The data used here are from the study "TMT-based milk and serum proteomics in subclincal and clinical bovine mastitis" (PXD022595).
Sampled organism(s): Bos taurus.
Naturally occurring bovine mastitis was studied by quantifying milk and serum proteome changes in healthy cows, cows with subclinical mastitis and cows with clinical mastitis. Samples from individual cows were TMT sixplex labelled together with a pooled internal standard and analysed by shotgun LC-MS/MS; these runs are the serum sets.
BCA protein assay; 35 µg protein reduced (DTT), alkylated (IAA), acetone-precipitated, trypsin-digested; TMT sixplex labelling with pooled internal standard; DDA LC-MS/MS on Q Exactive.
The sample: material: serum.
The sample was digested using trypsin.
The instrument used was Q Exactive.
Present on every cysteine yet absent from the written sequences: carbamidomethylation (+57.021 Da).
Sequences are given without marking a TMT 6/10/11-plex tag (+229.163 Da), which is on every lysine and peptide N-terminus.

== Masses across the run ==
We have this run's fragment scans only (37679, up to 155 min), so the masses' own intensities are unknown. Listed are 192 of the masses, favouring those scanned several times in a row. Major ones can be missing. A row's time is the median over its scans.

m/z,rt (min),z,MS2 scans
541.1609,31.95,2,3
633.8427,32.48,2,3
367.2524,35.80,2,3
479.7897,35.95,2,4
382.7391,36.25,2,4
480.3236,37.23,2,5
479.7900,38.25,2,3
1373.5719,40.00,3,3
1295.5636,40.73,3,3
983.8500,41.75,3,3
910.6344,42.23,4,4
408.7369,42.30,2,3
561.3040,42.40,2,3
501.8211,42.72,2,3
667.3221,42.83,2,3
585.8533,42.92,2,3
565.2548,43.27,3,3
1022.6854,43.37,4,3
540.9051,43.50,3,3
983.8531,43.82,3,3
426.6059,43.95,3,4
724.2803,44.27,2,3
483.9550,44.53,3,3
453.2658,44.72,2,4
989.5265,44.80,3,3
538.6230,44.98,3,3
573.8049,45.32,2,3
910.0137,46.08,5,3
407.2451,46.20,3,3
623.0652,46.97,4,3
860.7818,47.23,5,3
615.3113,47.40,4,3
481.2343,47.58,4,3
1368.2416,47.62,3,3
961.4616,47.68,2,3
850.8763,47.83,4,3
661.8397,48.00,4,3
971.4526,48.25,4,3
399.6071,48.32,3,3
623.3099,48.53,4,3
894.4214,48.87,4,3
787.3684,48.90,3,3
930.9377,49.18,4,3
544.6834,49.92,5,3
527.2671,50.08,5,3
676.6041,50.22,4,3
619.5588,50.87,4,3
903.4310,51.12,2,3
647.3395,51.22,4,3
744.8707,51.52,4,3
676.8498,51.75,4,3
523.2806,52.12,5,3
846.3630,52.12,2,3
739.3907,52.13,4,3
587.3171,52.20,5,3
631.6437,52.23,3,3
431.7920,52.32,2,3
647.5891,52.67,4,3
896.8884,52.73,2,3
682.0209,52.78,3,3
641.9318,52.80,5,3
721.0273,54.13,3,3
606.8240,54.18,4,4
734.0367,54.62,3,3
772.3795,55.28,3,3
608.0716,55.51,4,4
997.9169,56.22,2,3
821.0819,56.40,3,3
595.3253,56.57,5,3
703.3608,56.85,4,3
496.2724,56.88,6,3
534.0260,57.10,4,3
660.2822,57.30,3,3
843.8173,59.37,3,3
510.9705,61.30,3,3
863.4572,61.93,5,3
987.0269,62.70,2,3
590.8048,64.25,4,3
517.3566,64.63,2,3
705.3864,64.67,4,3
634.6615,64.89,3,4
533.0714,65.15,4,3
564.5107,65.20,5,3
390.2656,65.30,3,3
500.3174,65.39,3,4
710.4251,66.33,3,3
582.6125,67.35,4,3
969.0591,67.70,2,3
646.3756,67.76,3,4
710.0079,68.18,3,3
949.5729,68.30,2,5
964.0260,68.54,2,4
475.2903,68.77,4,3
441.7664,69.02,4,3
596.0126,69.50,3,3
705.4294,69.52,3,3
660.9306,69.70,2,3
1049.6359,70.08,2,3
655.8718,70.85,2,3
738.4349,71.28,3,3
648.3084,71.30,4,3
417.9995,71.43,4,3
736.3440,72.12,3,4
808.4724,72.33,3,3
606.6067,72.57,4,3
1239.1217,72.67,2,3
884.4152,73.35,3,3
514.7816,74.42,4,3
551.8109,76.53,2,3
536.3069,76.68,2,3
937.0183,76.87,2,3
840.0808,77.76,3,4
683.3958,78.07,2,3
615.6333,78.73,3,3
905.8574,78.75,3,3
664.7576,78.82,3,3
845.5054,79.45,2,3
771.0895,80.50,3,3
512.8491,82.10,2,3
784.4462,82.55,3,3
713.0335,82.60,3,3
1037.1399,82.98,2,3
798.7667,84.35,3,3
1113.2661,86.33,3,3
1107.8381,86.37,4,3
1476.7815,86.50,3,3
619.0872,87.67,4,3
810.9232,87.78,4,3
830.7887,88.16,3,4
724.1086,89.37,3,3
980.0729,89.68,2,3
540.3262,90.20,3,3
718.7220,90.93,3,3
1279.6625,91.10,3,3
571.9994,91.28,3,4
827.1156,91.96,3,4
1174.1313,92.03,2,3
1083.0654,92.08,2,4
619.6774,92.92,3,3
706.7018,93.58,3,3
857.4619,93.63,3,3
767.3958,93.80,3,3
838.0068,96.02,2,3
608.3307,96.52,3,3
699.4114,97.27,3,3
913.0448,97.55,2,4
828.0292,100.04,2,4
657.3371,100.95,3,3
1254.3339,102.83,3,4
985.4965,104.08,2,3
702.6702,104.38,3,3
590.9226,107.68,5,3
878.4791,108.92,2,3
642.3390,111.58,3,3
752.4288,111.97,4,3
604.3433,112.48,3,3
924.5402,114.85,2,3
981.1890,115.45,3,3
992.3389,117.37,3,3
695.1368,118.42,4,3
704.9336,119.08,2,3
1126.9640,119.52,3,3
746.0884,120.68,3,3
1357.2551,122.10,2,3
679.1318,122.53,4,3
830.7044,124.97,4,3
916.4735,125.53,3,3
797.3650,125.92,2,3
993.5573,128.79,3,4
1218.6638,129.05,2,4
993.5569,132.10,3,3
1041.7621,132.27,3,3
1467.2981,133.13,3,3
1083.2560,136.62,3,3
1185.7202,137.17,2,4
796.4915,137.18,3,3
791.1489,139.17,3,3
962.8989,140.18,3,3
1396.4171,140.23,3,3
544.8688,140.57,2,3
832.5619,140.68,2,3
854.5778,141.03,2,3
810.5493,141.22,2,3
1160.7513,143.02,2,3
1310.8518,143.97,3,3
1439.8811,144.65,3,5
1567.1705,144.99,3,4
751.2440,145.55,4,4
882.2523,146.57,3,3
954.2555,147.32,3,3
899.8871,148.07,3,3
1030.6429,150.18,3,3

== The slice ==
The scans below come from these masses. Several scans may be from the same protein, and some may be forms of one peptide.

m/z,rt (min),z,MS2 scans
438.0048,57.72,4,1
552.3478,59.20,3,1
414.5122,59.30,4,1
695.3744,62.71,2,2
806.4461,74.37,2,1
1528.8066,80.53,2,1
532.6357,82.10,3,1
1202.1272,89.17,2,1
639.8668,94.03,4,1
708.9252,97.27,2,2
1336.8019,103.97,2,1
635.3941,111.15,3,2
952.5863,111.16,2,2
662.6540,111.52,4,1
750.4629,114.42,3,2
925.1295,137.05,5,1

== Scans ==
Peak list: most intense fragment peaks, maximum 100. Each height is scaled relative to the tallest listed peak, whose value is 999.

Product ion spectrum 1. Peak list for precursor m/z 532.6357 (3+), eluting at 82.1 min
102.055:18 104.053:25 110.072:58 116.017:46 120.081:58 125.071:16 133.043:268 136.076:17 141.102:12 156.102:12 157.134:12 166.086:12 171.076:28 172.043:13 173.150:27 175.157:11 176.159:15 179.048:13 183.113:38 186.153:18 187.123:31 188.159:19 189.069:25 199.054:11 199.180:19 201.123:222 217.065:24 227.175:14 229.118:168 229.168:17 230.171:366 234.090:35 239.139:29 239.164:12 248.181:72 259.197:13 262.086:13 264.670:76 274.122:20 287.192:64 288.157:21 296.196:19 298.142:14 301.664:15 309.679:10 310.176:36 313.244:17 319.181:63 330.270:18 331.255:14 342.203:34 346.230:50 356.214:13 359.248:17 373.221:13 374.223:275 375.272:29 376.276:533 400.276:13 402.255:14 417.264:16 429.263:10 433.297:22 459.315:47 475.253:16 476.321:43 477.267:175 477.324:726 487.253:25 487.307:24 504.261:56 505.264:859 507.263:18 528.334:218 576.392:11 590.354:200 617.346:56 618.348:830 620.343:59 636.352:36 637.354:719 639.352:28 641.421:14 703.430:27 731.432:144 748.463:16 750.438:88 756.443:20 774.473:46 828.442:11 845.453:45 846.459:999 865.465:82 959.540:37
Peak assignments:
mz,ion
376.276,y1
477.324,y2
239.164,y2++
637.354,y3
319.181,y3++
750.438,y4
865.465,y5
287.192,b1
374.223,b2
505.264,b3
618.348,b4
731.432,b5
846.459,b6
959.540,b7
359.248,y1-NH3
459.315,y2-H2O
310.176,y3-H2O++
356.214,b2-H2O
487.253,b3-H2O
828.442,b6-H2O
259.197,a1
346.230,a2
477.267,a3
590.354,a4
199.180,internal IL-CO
201.123,internal LD-CO
227.175,internal IL
229.118,internal LD
234.090,internal CT-CO
262.086,internal CT
274.122,internal IC
342.203,internal ILD
104.053,imm(M)
133.043,imm(C(cam))
230.171,intact tag
Assignment: GSMILDICTK - 99%

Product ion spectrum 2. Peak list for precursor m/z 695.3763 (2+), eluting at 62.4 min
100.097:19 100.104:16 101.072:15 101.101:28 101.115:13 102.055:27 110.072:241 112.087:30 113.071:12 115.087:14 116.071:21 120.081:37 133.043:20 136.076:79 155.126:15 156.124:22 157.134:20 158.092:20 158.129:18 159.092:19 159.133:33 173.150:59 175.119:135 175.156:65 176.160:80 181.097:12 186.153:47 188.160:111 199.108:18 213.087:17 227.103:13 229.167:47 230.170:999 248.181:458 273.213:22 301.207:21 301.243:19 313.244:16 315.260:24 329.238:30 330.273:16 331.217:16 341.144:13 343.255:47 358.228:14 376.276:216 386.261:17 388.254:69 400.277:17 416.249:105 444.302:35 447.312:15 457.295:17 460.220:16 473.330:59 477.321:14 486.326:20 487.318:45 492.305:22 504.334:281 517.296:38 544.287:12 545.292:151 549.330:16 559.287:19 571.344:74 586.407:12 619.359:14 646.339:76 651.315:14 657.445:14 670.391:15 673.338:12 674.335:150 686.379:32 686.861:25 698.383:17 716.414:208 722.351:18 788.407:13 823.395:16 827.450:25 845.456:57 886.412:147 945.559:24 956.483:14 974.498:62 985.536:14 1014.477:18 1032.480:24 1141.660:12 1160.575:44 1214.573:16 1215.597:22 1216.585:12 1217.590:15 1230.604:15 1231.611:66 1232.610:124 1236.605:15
Peak assignments:
mz,ion
376.276,y1
504.334,y2
619.359,y3
716.414,y4
845.456,y5
974.498,y6
416.249,b1
545.292,b2
674.335,b3
886.412,b5
1014.477,b6
486.326,y2-H2O
827.450,y5-H2O
956.483,y6-H2O
388.254,a1
517.296,a2
646.339,a3
686.861,parent-NH3++
341.144,internal PN(deam)Q
101.072,imm(Q)
102.055,imm(E)
159.092,imm(W)
230.170,intact tag
Assignment: WEEPN(deam)QK - 99%

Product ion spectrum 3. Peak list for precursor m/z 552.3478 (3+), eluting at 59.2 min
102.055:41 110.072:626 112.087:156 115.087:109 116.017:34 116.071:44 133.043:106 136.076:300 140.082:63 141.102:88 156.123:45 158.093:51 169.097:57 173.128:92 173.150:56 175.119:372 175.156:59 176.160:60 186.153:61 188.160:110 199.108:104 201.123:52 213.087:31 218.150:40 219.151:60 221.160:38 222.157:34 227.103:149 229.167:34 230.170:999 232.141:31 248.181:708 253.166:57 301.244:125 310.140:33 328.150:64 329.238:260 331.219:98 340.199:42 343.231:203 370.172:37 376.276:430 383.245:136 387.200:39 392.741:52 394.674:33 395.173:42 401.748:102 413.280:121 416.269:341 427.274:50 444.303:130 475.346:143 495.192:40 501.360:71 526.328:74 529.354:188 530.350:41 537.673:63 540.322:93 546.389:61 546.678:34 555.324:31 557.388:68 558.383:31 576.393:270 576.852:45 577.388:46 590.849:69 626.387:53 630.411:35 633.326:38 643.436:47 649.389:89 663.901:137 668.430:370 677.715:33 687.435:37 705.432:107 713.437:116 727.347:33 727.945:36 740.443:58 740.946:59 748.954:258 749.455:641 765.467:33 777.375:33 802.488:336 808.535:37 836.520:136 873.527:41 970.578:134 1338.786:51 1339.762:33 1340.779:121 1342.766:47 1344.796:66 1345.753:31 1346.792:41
Peak assignments:
mz,ion
376.276,y1
475.346,y2
576.393,y3
705.432,y4
802.488,y5
401.748,y5++
873.527,y6
970.578,y7
663.901,y10++
329.238,b1
416.269,b2
529.354,b3
343.231,b4++
427.274,b6++
540.322,b8++
590.849,b9++
558.383,y3-H2O
392.741,y5-H2O++
555.324,y8-NH3++
668.430,b4-NH3
383.245,b5-NH3++
836.520,b6-NH3
301.244,a1
501.360,a3
310.140,internal PET-H2O
328.150,internal PET
102.055,imm(E)
112.087,imm(R-NH3)
230.170,intact tag
Assignment: VSIRPAPETVK - 99%

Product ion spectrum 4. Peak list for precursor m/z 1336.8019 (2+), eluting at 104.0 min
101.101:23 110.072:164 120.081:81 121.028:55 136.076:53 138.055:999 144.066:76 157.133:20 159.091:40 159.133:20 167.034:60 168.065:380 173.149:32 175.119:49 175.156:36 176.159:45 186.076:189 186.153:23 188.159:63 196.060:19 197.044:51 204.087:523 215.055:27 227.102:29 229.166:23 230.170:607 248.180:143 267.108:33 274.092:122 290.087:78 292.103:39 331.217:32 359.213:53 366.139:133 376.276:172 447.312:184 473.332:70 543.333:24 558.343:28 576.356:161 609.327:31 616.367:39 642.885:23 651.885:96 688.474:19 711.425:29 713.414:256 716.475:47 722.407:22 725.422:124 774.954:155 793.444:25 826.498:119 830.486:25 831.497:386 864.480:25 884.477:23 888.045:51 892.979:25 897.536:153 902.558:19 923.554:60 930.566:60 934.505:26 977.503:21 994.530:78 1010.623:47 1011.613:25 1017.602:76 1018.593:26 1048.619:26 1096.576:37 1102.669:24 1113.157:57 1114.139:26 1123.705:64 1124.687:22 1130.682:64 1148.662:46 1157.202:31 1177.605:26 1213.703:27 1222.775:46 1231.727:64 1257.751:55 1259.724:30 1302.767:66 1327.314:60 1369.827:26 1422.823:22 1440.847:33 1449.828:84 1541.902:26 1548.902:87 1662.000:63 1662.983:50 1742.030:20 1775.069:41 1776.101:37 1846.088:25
Peak assignments:
mz,ion
376.276,y1
447.312,y2
576.356,y3
713.414,y4
826.498,y5
897.536,y6
1010.623,y7
1123.705,y8
1222.775,y9
1369.827,y10
1742.030,y14
1157.202,y17++
359.213,b1
716.475,b2
831.497,b3
930.566,b4
1017.602,b5
1130.682,b6
1231.727,b7
1302.767,b8
1449.828,b9
725.422,b9++
1548.902,b10
774.954,b10++
1662.000,b11
1775.069,b12
888.045,b12++
1846.088,b13
923.554,b13++
1048.619,b15++
1113.157,b16++
1148.662,b17++
558.343,y3-H2O
331.217,a1
688.474,a2
1327.314,parent-H2O++
267.108,internal HE
110.072,imm(H)
120.081,imm(F)
230.170,intact tag
Assignment: EKDVSLTAFVLIALHEAK selected as M+1 - 99%

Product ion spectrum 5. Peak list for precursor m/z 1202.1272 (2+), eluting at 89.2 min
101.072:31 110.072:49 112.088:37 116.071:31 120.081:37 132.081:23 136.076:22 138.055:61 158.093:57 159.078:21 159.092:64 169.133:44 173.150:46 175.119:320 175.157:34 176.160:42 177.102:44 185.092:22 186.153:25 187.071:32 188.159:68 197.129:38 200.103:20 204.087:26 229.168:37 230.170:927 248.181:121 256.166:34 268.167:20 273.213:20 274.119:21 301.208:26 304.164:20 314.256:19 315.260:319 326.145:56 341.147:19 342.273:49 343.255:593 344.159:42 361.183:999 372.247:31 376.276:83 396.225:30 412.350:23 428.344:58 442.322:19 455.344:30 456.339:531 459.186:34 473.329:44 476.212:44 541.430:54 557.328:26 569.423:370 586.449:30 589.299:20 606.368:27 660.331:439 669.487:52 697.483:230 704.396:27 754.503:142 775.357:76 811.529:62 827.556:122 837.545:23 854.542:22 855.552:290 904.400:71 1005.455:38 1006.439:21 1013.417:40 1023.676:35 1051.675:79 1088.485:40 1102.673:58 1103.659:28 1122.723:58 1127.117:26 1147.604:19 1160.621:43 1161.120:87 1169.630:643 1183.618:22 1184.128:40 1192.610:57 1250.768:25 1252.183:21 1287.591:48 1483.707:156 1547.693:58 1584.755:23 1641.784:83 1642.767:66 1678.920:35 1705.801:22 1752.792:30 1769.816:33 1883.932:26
Peak assignments:
mz,ion
175.119,y1
304.164,y2
361.183,y3
476.212,y4
589.299,y5
660.331,y6
775.357,y7
904.400,y8
1005.455,y9
1547.693,y14
343.255,b1
456.339,b2
569.423,b3
697.483,b4
754.503,b5
855.552,b6
1051.675,b8
1122.723,b9
1250.768,b10
158.093,y1-NH3
344.159,y3-NH3
459.186,y4-NH3
1088.485,y10-CH4SO
1287.591,y12-CH4SO
1483.707,y14-CH4SO
1584.755,y15-CH4SO
1641.784,y16-CH4SO
837.545,b6-H2O
1678.920,b14-CH4SO
315.260,a1
428.344,a2
541.430,a3
669.487,a4
827.556,a6
1023.676,a8
1169.630,parent-CH4SO++
1192.610,parent-H2O++
159.078,internal GT
169.133,internal PV-CO
187.071,internal DA
197.129,internal PV
200.103,internal AQ
268.167,internal PVA
396.225,internal PVAQ
101.072,imm(Q)
112.088,imm(R-NH3)
230.170,intact tag
Assignment: ILLQGTPVAQM(ox)TEDAIDGER selected as M+1 - 99%

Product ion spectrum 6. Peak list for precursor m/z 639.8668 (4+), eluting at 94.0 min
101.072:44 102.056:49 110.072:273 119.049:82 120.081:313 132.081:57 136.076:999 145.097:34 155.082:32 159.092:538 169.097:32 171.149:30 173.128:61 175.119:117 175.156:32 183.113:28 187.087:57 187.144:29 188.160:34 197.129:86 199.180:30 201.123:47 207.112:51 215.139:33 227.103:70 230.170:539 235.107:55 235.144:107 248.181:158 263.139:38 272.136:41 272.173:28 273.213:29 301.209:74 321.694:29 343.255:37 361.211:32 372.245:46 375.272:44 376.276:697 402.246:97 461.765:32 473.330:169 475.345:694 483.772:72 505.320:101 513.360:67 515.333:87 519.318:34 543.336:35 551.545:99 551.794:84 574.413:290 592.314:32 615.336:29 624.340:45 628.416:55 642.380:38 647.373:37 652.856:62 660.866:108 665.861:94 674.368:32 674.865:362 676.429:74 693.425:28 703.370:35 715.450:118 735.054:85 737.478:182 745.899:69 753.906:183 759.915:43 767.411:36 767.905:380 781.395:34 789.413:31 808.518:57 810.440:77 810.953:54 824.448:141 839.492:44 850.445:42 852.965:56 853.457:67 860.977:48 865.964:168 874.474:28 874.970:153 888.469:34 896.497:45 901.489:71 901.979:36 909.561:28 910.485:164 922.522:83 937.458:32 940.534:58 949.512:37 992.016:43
Peak assignments:
mz,ion
376.276,y1
475.345,y2
574.413,y3
737.478,y4
808.518,y5
909.561,y6
301.209,b1
372.245,b2
519.318,b3
647.373,b4
810.440,b5
483.772,b6++
624.340,b9++
674.865,b10++
767.905,b11++
824.448,b12++
874.970,b13++
910.485,b14++
992.016,b15++
949.512,b6-NH3
615.336,b9-H2O++
665.861,b10-H2O++
865.964,b13-H2O++
901.489,b14-H2O++
901.979,b14-NH3++
273.213,a1
187.144,internal LT-CO
197.129,internal LT-H2O
207.112,internal AY-CO
215.139,internal LT
235.107,internal AY
235.144,internal YV-CO
263.139,internal YV
101.072,imm(Q)
120.081,imm(F)
136.076,imm(Y)
159.092,imm(W)
230.170,intact tag
Assignment: AAFQYRPPSTWLTAYVVK - 99%

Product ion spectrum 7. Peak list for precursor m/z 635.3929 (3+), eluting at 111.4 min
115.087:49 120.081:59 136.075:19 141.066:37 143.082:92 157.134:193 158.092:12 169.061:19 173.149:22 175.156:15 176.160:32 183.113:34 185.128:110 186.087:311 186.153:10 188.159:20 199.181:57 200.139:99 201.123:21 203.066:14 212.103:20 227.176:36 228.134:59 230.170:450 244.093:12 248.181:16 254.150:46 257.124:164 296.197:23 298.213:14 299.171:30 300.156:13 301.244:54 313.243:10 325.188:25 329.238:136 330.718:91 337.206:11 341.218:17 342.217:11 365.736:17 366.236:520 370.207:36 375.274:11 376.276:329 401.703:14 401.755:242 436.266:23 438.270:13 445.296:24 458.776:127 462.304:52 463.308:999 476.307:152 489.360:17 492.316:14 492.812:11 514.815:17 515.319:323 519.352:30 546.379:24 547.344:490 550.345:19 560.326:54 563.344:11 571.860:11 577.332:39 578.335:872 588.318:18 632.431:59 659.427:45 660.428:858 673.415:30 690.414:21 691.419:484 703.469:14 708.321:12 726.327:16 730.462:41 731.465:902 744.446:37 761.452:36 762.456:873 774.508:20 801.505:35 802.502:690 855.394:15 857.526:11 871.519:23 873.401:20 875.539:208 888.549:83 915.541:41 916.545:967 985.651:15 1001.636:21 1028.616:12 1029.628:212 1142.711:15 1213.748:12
Peak assignments:
mz,ion
376.276,y1
463.308,y2
578.335,y3
691.419,y4
762.456,y5
875.539,y6
438.270,y6++
329.238,b1
476.307,b2
547.344,b3
660.428,b4
731.465,b5
802.502,b6
916.545,b7
1029.628,b8
1142.711,b9
1213.748,b10
445.296,y2-H2O
560.326,y3-H2O
673.415,y4-H2O
337.206,y4-H2O++
744.446,y5-H2O
857.526,y6-H2O
301.244,a1
519.352,a3
632.431,a4
703.469,a5
774.508,a6
888.549,a7
1001.636,a8
115.087,internal AA-CO
143.082,internal AA
157.134,internal AL-CO
158.092,internal AN-CO
185.128,internal AL
186.087,internal AN
199.181,internal LI-CO
200.139,internal NL-CO
203.066,internal DS
227.176,internal LI
228.134,internal NL
257.124,internal AAN
298.213,internal LIA
299.171,internal ANL
300.156,internal AID
341.218,internal NLI
370.207,internal LAAN
120.081,imm(F)
230.170,intact tag
Assignment: VFALAANLIAIDSK - 99%

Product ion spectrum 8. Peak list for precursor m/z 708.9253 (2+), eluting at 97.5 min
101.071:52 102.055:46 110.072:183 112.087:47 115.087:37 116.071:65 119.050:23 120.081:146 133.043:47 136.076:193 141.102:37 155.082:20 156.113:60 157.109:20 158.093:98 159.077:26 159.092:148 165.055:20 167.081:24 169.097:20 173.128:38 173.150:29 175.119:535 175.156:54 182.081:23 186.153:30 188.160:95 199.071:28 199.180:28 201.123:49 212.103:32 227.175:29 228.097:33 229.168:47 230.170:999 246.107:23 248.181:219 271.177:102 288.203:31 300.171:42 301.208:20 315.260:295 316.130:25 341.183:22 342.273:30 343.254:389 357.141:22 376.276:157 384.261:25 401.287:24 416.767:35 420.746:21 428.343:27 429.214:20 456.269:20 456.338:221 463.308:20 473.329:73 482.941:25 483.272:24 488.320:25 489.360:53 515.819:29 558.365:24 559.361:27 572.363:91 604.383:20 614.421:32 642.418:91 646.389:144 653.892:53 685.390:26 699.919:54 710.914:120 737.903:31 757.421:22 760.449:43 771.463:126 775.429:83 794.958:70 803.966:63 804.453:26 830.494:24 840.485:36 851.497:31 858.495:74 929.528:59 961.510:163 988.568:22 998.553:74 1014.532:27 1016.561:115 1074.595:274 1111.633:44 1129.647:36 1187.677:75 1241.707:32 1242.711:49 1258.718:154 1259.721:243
Peak assignments:
mz,ion
175.119,y1
288.203,y2
401.287,y3
488.320,y4
559.361,y5
646.389,y6
775.429,y7
961.510,y8
1074.595,y9
343.254,b1
456.338,b2
642.418,b3
771.463,b4
858.495,b5
929.528,b6
1016.561,b7
1129.647,b8
157.109,y1-H2O
158.093,y1-NH3
271.177,y2-NH3
384.261,y3-NH3
757.421,y7-H2O
840.485,b5-H2O
998.553,b7-H2O
1111.633,b8-H2O
315.260,a1
428.343,a2
614.421,a3
830.494,a5
988.568,a7
699.919,parent-H2O++
159.077,internal SA
173.128,internal SL-CO
199.180,internal LL-CO
201.123,internal SL
227.175,internal LL
228.097,internal SAS-H2O
246.107,internal SAS
300.171,internal LW
316.130,internal WE
429.214,internal LWE
102.055,imm(E)
112.087,imm(R-NH3)
159.092,imm(W)
230.170,intact tag
Assignment: ILWESASLLR - 99%

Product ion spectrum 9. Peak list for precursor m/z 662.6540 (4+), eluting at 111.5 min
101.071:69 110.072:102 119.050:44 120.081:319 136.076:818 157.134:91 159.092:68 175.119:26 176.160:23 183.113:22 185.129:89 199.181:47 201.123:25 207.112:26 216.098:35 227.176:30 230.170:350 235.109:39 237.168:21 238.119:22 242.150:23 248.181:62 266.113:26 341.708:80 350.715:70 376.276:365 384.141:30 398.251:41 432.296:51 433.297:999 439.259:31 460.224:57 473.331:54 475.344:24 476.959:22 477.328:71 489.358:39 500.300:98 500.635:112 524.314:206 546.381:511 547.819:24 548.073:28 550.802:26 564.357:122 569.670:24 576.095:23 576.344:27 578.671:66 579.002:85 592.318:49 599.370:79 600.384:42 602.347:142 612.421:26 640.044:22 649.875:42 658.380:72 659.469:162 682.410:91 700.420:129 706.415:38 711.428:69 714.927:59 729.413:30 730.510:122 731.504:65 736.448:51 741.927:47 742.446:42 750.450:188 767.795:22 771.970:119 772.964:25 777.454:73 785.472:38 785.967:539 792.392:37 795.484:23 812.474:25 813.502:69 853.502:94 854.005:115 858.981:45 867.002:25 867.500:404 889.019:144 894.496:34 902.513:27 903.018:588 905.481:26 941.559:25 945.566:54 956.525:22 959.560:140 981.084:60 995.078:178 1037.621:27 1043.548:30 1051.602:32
Peak assignments:
mz,ion
376.276,y1
433.297,y2
546.381,y3
659.469,y4
439.259,b9+++
714.927,b10++
476.959,b10+++
750.450,b11++
500.635,b11+++
785.967,b12++
524.314,b12+++
867.500,b13++
578.671,b13+++
903.018,b14++
602.347,b14+++
959.560,b15++
640.044,b15+++
995.078,b16++
649.875,b9-NH3++
706.415,b10-NH3++
777.454,b12-NH3++
858.981,b13-NH3++
894.496,b14-NH3++
157.134,internal AI-CO
183.113,internal TV-H2O
185.129,internal AI
199.181,internal LL-CO
201.123,internal TV
207.112,internal AY-CO
227.176,internal LL
235.109,internal AY
136.076,imm(Y)
230.170,intact tag
579.002,b13+++ isotope
Assignment: ELRRPYTVAIAAYALALLGK - 90%

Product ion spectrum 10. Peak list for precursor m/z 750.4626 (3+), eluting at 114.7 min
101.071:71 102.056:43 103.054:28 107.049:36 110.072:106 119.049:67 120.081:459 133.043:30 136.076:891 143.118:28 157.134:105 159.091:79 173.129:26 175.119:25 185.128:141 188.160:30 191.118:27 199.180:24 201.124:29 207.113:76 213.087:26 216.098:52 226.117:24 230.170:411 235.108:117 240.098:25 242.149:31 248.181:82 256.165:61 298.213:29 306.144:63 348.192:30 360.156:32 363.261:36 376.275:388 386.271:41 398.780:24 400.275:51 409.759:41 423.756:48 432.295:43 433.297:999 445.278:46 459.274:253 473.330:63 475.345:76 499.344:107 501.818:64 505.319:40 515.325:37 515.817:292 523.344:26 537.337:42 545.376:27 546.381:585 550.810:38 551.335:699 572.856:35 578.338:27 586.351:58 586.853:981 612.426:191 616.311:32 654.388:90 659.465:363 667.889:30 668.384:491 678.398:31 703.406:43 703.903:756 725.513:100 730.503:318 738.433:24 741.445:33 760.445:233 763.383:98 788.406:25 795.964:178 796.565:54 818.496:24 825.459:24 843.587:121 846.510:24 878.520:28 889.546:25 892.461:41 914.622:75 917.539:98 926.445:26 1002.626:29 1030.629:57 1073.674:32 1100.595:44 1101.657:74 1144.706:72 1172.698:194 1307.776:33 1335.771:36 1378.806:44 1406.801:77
Against scan 9, this peptide measures about 398.22 Da lighter. Recurring here: that scan's y1, y2, y3 and y4. Moved by the same mass, divided by the ion's charge: that scan's b10++ to 515.817 (b7++ here), b11++ to 551.335 (b8++ here), b12++ to 586.853 (b9++ here), b13++ to 668.384 (b10++ here), b14++ to 703.903 (b11++ here).
Peak assignments:
mz,ion
376.275,y1
433.297,y2
546.381,y3
659.465,y4
730.503,y5
843.587,y6
914.622,y7
386.271,b1
846.510,b5
423.756,b5++
917.539,b6
459.274,b6++
1030.629,b7
515.817,b7++
1101.657,b8
551.335,b8++
1172.698,b9
586.853,b9++
1335.771,b10
668.384,b10++
1406.801,b11
703.903,b11++
760.445,b12++
795.964,b13++
578.338,b9-NH3++
889.546,a6
1002.626,a7
1073.674,a8
1144.706,a9
1307.776,a10
1378.806,a11
157.134,internal AI-CO
173.129,internal TV-CO
185.128,internal AI
201.124,internal TV
207.113,internal AY-CO
235.108,internal AY
256.165,internal AIA
298.213,internal LAL
306.144,internal AAY
348.192,internal YAL
136.076,imm(Y)
230.170,intact tag
Assignment: RPYTVAIAAYALALLGK - 99%

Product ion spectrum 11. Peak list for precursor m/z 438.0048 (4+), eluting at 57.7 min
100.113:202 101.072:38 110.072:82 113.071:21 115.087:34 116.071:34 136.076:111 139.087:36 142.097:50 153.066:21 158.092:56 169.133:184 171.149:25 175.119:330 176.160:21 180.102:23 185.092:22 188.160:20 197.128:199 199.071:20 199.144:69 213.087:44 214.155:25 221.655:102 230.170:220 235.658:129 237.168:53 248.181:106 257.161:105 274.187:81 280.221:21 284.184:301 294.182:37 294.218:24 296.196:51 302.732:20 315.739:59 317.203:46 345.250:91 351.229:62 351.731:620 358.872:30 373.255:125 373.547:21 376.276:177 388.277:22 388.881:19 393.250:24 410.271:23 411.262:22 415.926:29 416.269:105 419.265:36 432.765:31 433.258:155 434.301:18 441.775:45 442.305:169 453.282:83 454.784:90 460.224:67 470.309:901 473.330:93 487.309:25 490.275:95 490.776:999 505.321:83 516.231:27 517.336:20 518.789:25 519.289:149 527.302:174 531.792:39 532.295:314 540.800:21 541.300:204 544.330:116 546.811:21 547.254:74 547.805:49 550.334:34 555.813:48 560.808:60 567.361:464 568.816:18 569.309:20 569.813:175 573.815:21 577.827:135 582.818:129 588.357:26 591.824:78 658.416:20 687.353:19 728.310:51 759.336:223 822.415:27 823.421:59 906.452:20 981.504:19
Peak assignments:
mz,ion
175.119,y1
274.187,y2
373.255,y3
470.309,y4
235.658,y4++
567.361,y5
284.184,y5++
294.218,b1++
351.731,b2++
433.258,b3++
490.776,b4++
541.300,b5++
591.824,b6++
158.092,y1-NH3
257.161,y2-NH3
453.282,y4-NH3
550.334,y5-NH3
532.295,b5-H2O++
582.818,b6-H2O++
169.133,internal PV-CO
171.149,internal VV-CO
197.128,internal PV
199.144,internal VV
294.182,internal PPV
296.196,internal PVV
393.250,internal PPVV
136.076,imm(Y)
230.170,intact tag
Assignment: KDYDTTPPVVR - 99%

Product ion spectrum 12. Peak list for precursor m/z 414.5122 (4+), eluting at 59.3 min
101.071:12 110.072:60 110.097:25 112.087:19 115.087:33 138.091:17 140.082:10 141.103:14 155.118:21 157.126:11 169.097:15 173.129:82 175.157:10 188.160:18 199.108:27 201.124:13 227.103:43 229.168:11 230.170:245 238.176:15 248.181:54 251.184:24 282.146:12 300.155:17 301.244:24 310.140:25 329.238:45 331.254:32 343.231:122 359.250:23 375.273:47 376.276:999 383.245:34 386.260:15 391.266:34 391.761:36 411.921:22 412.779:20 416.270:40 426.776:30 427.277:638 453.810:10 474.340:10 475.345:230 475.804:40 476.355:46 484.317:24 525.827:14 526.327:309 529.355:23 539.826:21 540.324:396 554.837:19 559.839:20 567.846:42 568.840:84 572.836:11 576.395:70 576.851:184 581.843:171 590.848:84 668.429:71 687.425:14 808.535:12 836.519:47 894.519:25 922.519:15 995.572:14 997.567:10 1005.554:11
Same neutral mass as scan 3, at another charge and at about the same time. The peaks in common include that scan's b3, b4++, b6++, b8++, b9++, y1, y2 and y3.
Peak assignments:
mz,ion
376.276,y1
475.345,y2
238.176,y2++
576.395,y3
329.238,b1
416.270,b2
529.355,b3
343.231,b4++
391.761,b5++
427.277,b6++
475.804,b7++
540.324,b8++
590.848,b9++
359.250,y1-NH3
687.425,y4-H2O
554.837,y8-H2O++
668.429,b4-NH3
383.245,b5-NH3++
836.519,b6-NH3
581.843,b9-H2O++
301.244,a1
141.103,internal PA-CO
169.097,internal PA
173.129,internal SI-CO
199.108,internal PE-CO
201.124,internal SI
227.103,internal PE
112.087,imm(R-NH3)
230.170,intact tag
Assignment: VSIRPAPETVK - 99%

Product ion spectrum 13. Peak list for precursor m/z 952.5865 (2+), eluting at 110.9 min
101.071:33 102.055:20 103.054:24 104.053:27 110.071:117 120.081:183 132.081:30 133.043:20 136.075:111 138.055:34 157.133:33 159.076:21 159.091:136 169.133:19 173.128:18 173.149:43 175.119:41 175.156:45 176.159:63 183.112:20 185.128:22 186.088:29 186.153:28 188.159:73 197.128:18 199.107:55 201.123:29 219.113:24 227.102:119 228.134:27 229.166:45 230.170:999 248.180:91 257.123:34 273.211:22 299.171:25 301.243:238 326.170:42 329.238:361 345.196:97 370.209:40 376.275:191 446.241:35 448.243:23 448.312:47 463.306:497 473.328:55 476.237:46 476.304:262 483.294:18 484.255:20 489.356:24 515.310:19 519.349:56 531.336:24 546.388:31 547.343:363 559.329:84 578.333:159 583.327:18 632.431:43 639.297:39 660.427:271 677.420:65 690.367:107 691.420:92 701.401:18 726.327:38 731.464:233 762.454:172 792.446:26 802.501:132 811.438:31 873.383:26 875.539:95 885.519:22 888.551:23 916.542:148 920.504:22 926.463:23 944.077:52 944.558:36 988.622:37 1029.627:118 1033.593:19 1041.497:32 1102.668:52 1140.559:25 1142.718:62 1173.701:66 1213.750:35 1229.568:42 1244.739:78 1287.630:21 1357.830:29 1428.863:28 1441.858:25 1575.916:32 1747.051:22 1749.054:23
The same neutral mass as scan 7, at another charge. The peaks in common include that scan's b9, b10, y1, y2, y3, y4, y5 and y6.
Peak assignments:
mz,ion
376.275,y1
463.306,y2
578.333,y3
691.420,y4
762.454,y5
875.539,y6
988.622,y7
1102.668,y8
1173.701,y9
1244.739,y10
1357.830,y11
1428.863,y12
1575.916,y13
329.238,b1
476.304,b2
547.343,b3
660.427,b4
731.464,b5
802.501,b6
916.542,b7
1029.627,b8
1142.718,b9
1213.750,b10
1441.858,b12
301.243,a1
448.312,a2
519.349,a3
632.431,a4
888.551,a7
944.077,parent-NH3++
157.133,internal AL-CO
185.128,internal AL
186.088,internal AN
219.113,internal FA
228.134,internal NL
257.123,internal AAN
299.171,internal ANL
370.209,internal LAAN
120.081,imm(F)
230.170,intact tag
Assignment: VFALAANLIAIDSK - 99%
Probable second peptide in the scan: DMYSFLQDMGLK (2+), giving b2 476.237, y2 489.356, b3 639.297, y4 677.420, b4 726.327, y5 792.446, y6 920.504, y7 1033.593, b8 1229.568

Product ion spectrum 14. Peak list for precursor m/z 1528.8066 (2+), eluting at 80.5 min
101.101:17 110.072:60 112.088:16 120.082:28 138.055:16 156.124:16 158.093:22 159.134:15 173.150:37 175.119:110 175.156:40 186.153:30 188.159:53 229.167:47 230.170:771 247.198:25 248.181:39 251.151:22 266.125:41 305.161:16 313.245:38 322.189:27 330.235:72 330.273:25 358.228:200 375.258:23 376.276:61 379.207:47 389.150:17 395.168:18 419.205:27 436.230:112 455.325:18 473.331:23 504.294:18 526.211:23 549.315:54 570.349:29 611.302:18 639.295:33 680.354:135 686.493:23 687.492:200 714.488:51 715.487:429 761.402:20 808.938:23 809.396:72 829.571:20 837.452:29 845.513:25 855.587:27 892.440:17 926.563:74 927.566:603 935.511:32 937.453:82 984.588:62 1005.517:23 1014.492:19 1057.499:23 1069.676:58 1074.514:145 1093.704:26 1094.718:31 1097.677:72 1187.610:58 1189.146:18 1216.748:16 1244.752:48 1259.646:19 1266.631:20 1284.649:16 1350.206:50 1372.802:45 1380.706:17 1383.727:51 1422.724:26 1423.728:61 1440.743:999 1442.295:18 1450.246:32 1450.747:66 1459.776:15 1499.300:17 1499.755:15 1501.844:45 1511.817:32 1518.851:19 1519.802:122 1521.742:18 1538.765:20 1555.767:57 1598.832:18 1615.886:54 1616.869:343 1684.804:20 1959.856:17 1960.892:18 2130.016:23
Peak assignments:
mz,ion
175.119,y1
322.189,y2
379.207,y3
436.230,y4
549.315,y5
680.354,y6
809.396,y7
937.453,y8
1074.514,y9
1187.610,y10
1383.727,y12
1440.743,y13
1555.767,y14
1684.804,y15
1350.206,y22++
358.228,b1
715.487,b2
927.566,b4
984.588,b5
1097.677,b6
1244.752,b7
1372.802,b8
1501.844,b9
1616.869,b10
837.452,b11++
935.511,b13++
158.093,y1-NH3
305.161,y2-NH3
419.205,y4-NH3
1057.499,y9-NH3
1422.724,y13-H2O
1423.728,y13-NH3
330.235,a1
687.492,a2
1069.676,a6
1216.748,a7
1519.802,parent-H2O++
251.151,internal IH
266.125,internal HQ
389.150,internal QEM
395.168,internal HQE
526.211,internal HQEM
570.349,internal KPD
110.072,imm(H)
112.088,imm(R-NH3)
120.082,imm(F)
230.170,intact tag
Assignment: QKPDGIFQEDGPVIHQEMIGGFR - 99%

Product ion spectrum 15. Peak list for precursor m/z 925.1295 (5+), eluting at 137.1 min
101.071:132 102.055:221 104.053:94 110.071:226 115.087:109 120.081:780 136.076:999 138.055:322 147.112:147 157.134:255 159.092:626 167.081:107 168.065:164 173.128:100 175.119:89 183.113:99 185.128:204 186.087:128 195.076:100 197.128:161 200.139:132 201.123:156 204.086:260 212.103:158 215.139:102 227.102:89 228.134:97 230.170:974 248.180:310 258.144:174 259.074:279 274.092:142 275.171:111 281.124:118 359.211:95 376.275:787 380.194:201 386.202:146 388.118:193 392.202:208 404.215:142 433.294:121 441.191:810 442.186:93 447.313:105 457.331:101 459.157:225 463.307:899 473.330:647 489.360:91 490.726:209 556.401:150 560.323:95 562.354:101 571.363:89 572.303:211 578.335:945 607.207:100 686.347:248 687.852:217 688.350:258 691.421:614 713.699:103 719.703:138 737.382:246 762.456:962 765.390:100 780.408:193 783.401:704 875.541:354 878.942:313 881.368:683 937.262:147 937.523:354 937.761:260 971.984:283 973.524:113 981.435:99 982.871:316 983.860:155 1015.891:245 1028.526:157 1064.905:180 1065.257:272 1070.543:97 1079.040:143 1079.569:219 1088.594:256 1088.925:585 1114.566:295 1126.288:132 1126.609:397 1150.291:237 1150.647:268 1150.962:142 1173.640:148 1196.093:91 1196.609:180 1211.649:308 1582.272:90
Peak assignments:
mz,ion
376.275,y1
463.307,y2
578.335,y3
691.421,y4
762.456,y5
875.541,y6
780.408,b6
687.852,b10++
878.942,b14++
971.984,b15++
1028.526,b16++
1079.040,b17++
1114.566,b18++
1196.093,b19++
982.871,b22+++
1015.891,b23+++
1064.905,b24+++
1088.594,b25+++
1126.288,b26+++
1173.640,b28+++
1211.649,b29+++
560.323,y3-H2O
1070.543,b17-NH3++
556.401,internal VVK
686.347,internal PSTWLT
101.071,imm(Q)
120.081,imm(F)
136.076,imm(Y)
159.092,imm(W)
230.170,intact tag
688.350,b10++ isotope
1088.925,b25+++ isotope
Assignment: SSAYAAFQYRPPSTWLTAYVVKVFALAANLIAIDSK selected as M+1 - 95%

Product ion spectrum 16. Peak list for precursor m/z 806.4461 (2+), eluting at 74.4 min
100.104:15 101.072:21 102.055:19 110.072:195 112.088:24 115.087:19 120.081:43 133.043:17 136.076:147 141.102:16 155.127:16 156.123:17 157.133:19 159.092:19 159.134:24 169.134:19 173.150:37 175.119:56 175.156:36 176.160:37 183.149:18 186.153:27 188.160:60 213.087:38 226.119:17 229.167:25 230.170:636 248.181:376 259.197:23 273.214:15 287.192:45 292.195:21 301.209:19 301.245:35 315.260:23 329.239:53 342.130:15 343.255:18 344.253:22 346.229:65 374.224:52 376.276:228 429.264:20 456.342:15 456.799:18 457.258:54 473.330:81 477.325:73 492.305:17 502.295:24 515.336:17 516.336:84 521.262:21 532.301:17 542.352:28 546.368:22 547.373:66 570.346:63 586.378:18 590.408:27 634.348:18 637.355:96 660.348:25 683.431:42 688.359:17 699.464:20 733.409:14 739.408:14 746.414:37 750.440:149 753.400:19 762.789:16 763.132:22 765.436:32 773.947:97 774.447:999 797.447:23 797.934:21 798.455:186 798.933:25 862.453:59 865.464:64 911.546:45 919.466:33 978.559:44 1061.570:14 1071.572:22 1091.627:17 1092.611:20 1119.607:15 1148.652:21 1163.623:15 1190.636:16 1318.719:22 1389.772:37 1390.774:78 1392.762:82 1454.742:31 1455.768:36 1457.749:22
Relative to scan 1, the neutral mass is about 15.99 Da heavier. The peaks in common include scan 1's b1, b2, y1, y2, y3, y4 and y5. Shifted by that mass: that scan's b3 to 521.262, b4 to 634.348, b6 to 862.453.
Peak assignments:
mz,ion
376.276,y1
477.325,y2
637.355,y3
750.440,y4
865.464,y5
978.559,y6
1091.627,y7
287.192,b1
374.224,b2
521.262,b3
634.348,b4
862.453,b6
733.409,y4-NH3
457.258,b3-CH4SO
570.346,b4-CH4SO
683.431,b5-CH4SO
798.455,b6-CH4SO
911.546,b7-CH4SO
1071.572,b8-CH4SO
259.197,a1
346.229,a2
774.447,parent-CH4SO++
797.447,parent-H2O++
797.934,parent-NH3++
133.043,imm(C(cam))
230.170,intact tag
Assignment: GSM(ox)ILDICTK - 99%

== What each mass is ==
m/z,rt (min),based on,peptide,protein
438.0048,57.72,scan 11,KDYDTTPPVVR,C3
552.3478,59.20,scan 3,VSIRPAPETVK,C3
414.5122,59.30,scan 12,VSIRPAPETVK,C3
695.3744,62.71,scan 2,WEEPN(deam)QK,C3
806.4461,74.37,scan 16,GSM(ox)ILDICTK,C3
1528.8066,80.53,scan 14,QKPDGIFQEDGPVIHQEMIGGFR,C3
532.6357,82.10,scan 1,GSMILDICTK,C3
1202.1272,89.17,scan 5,ILLQGTPVAQM(ox)TEDAIDGER selected as M+1,C3
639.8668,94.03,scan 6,AAFQYRPPSTWLTAYVVK,C3
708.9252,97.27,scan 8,ILWESASLLR,C3
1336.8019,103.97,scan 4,EKDVSLTAFVLIALHEAK selected as M+1,C3
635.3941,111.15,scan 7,VFALAANLIAIDSK,C3
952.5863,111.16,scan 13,VFALAANLIAIDSK,C3
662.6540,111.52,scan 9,ELRRPYTVAIAAYALALLGK,C3
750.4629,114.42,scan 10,RPYTVAIAAYALALLGK,C3
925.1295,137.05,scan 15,SSAYAAFQYRPPSTWLTAYVVKVFALAANLIAIDSK selected as M+1,C3

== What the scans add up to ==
- Scans 1, 2, 3, 4, 5, 6, 7, 8, 9, 10, 11, 12, 13, 14, 15 and 16: 13 peptides of Complement C3 (C3, Q2UVX4). These scans cover residues 979-998, 1062-1097, 1111-1133, 1137-1154, 1181-1200, 1219-1225, 1243-1253, 1310-1319, 1364-1374 and 1381-1390 of its 1661 residues.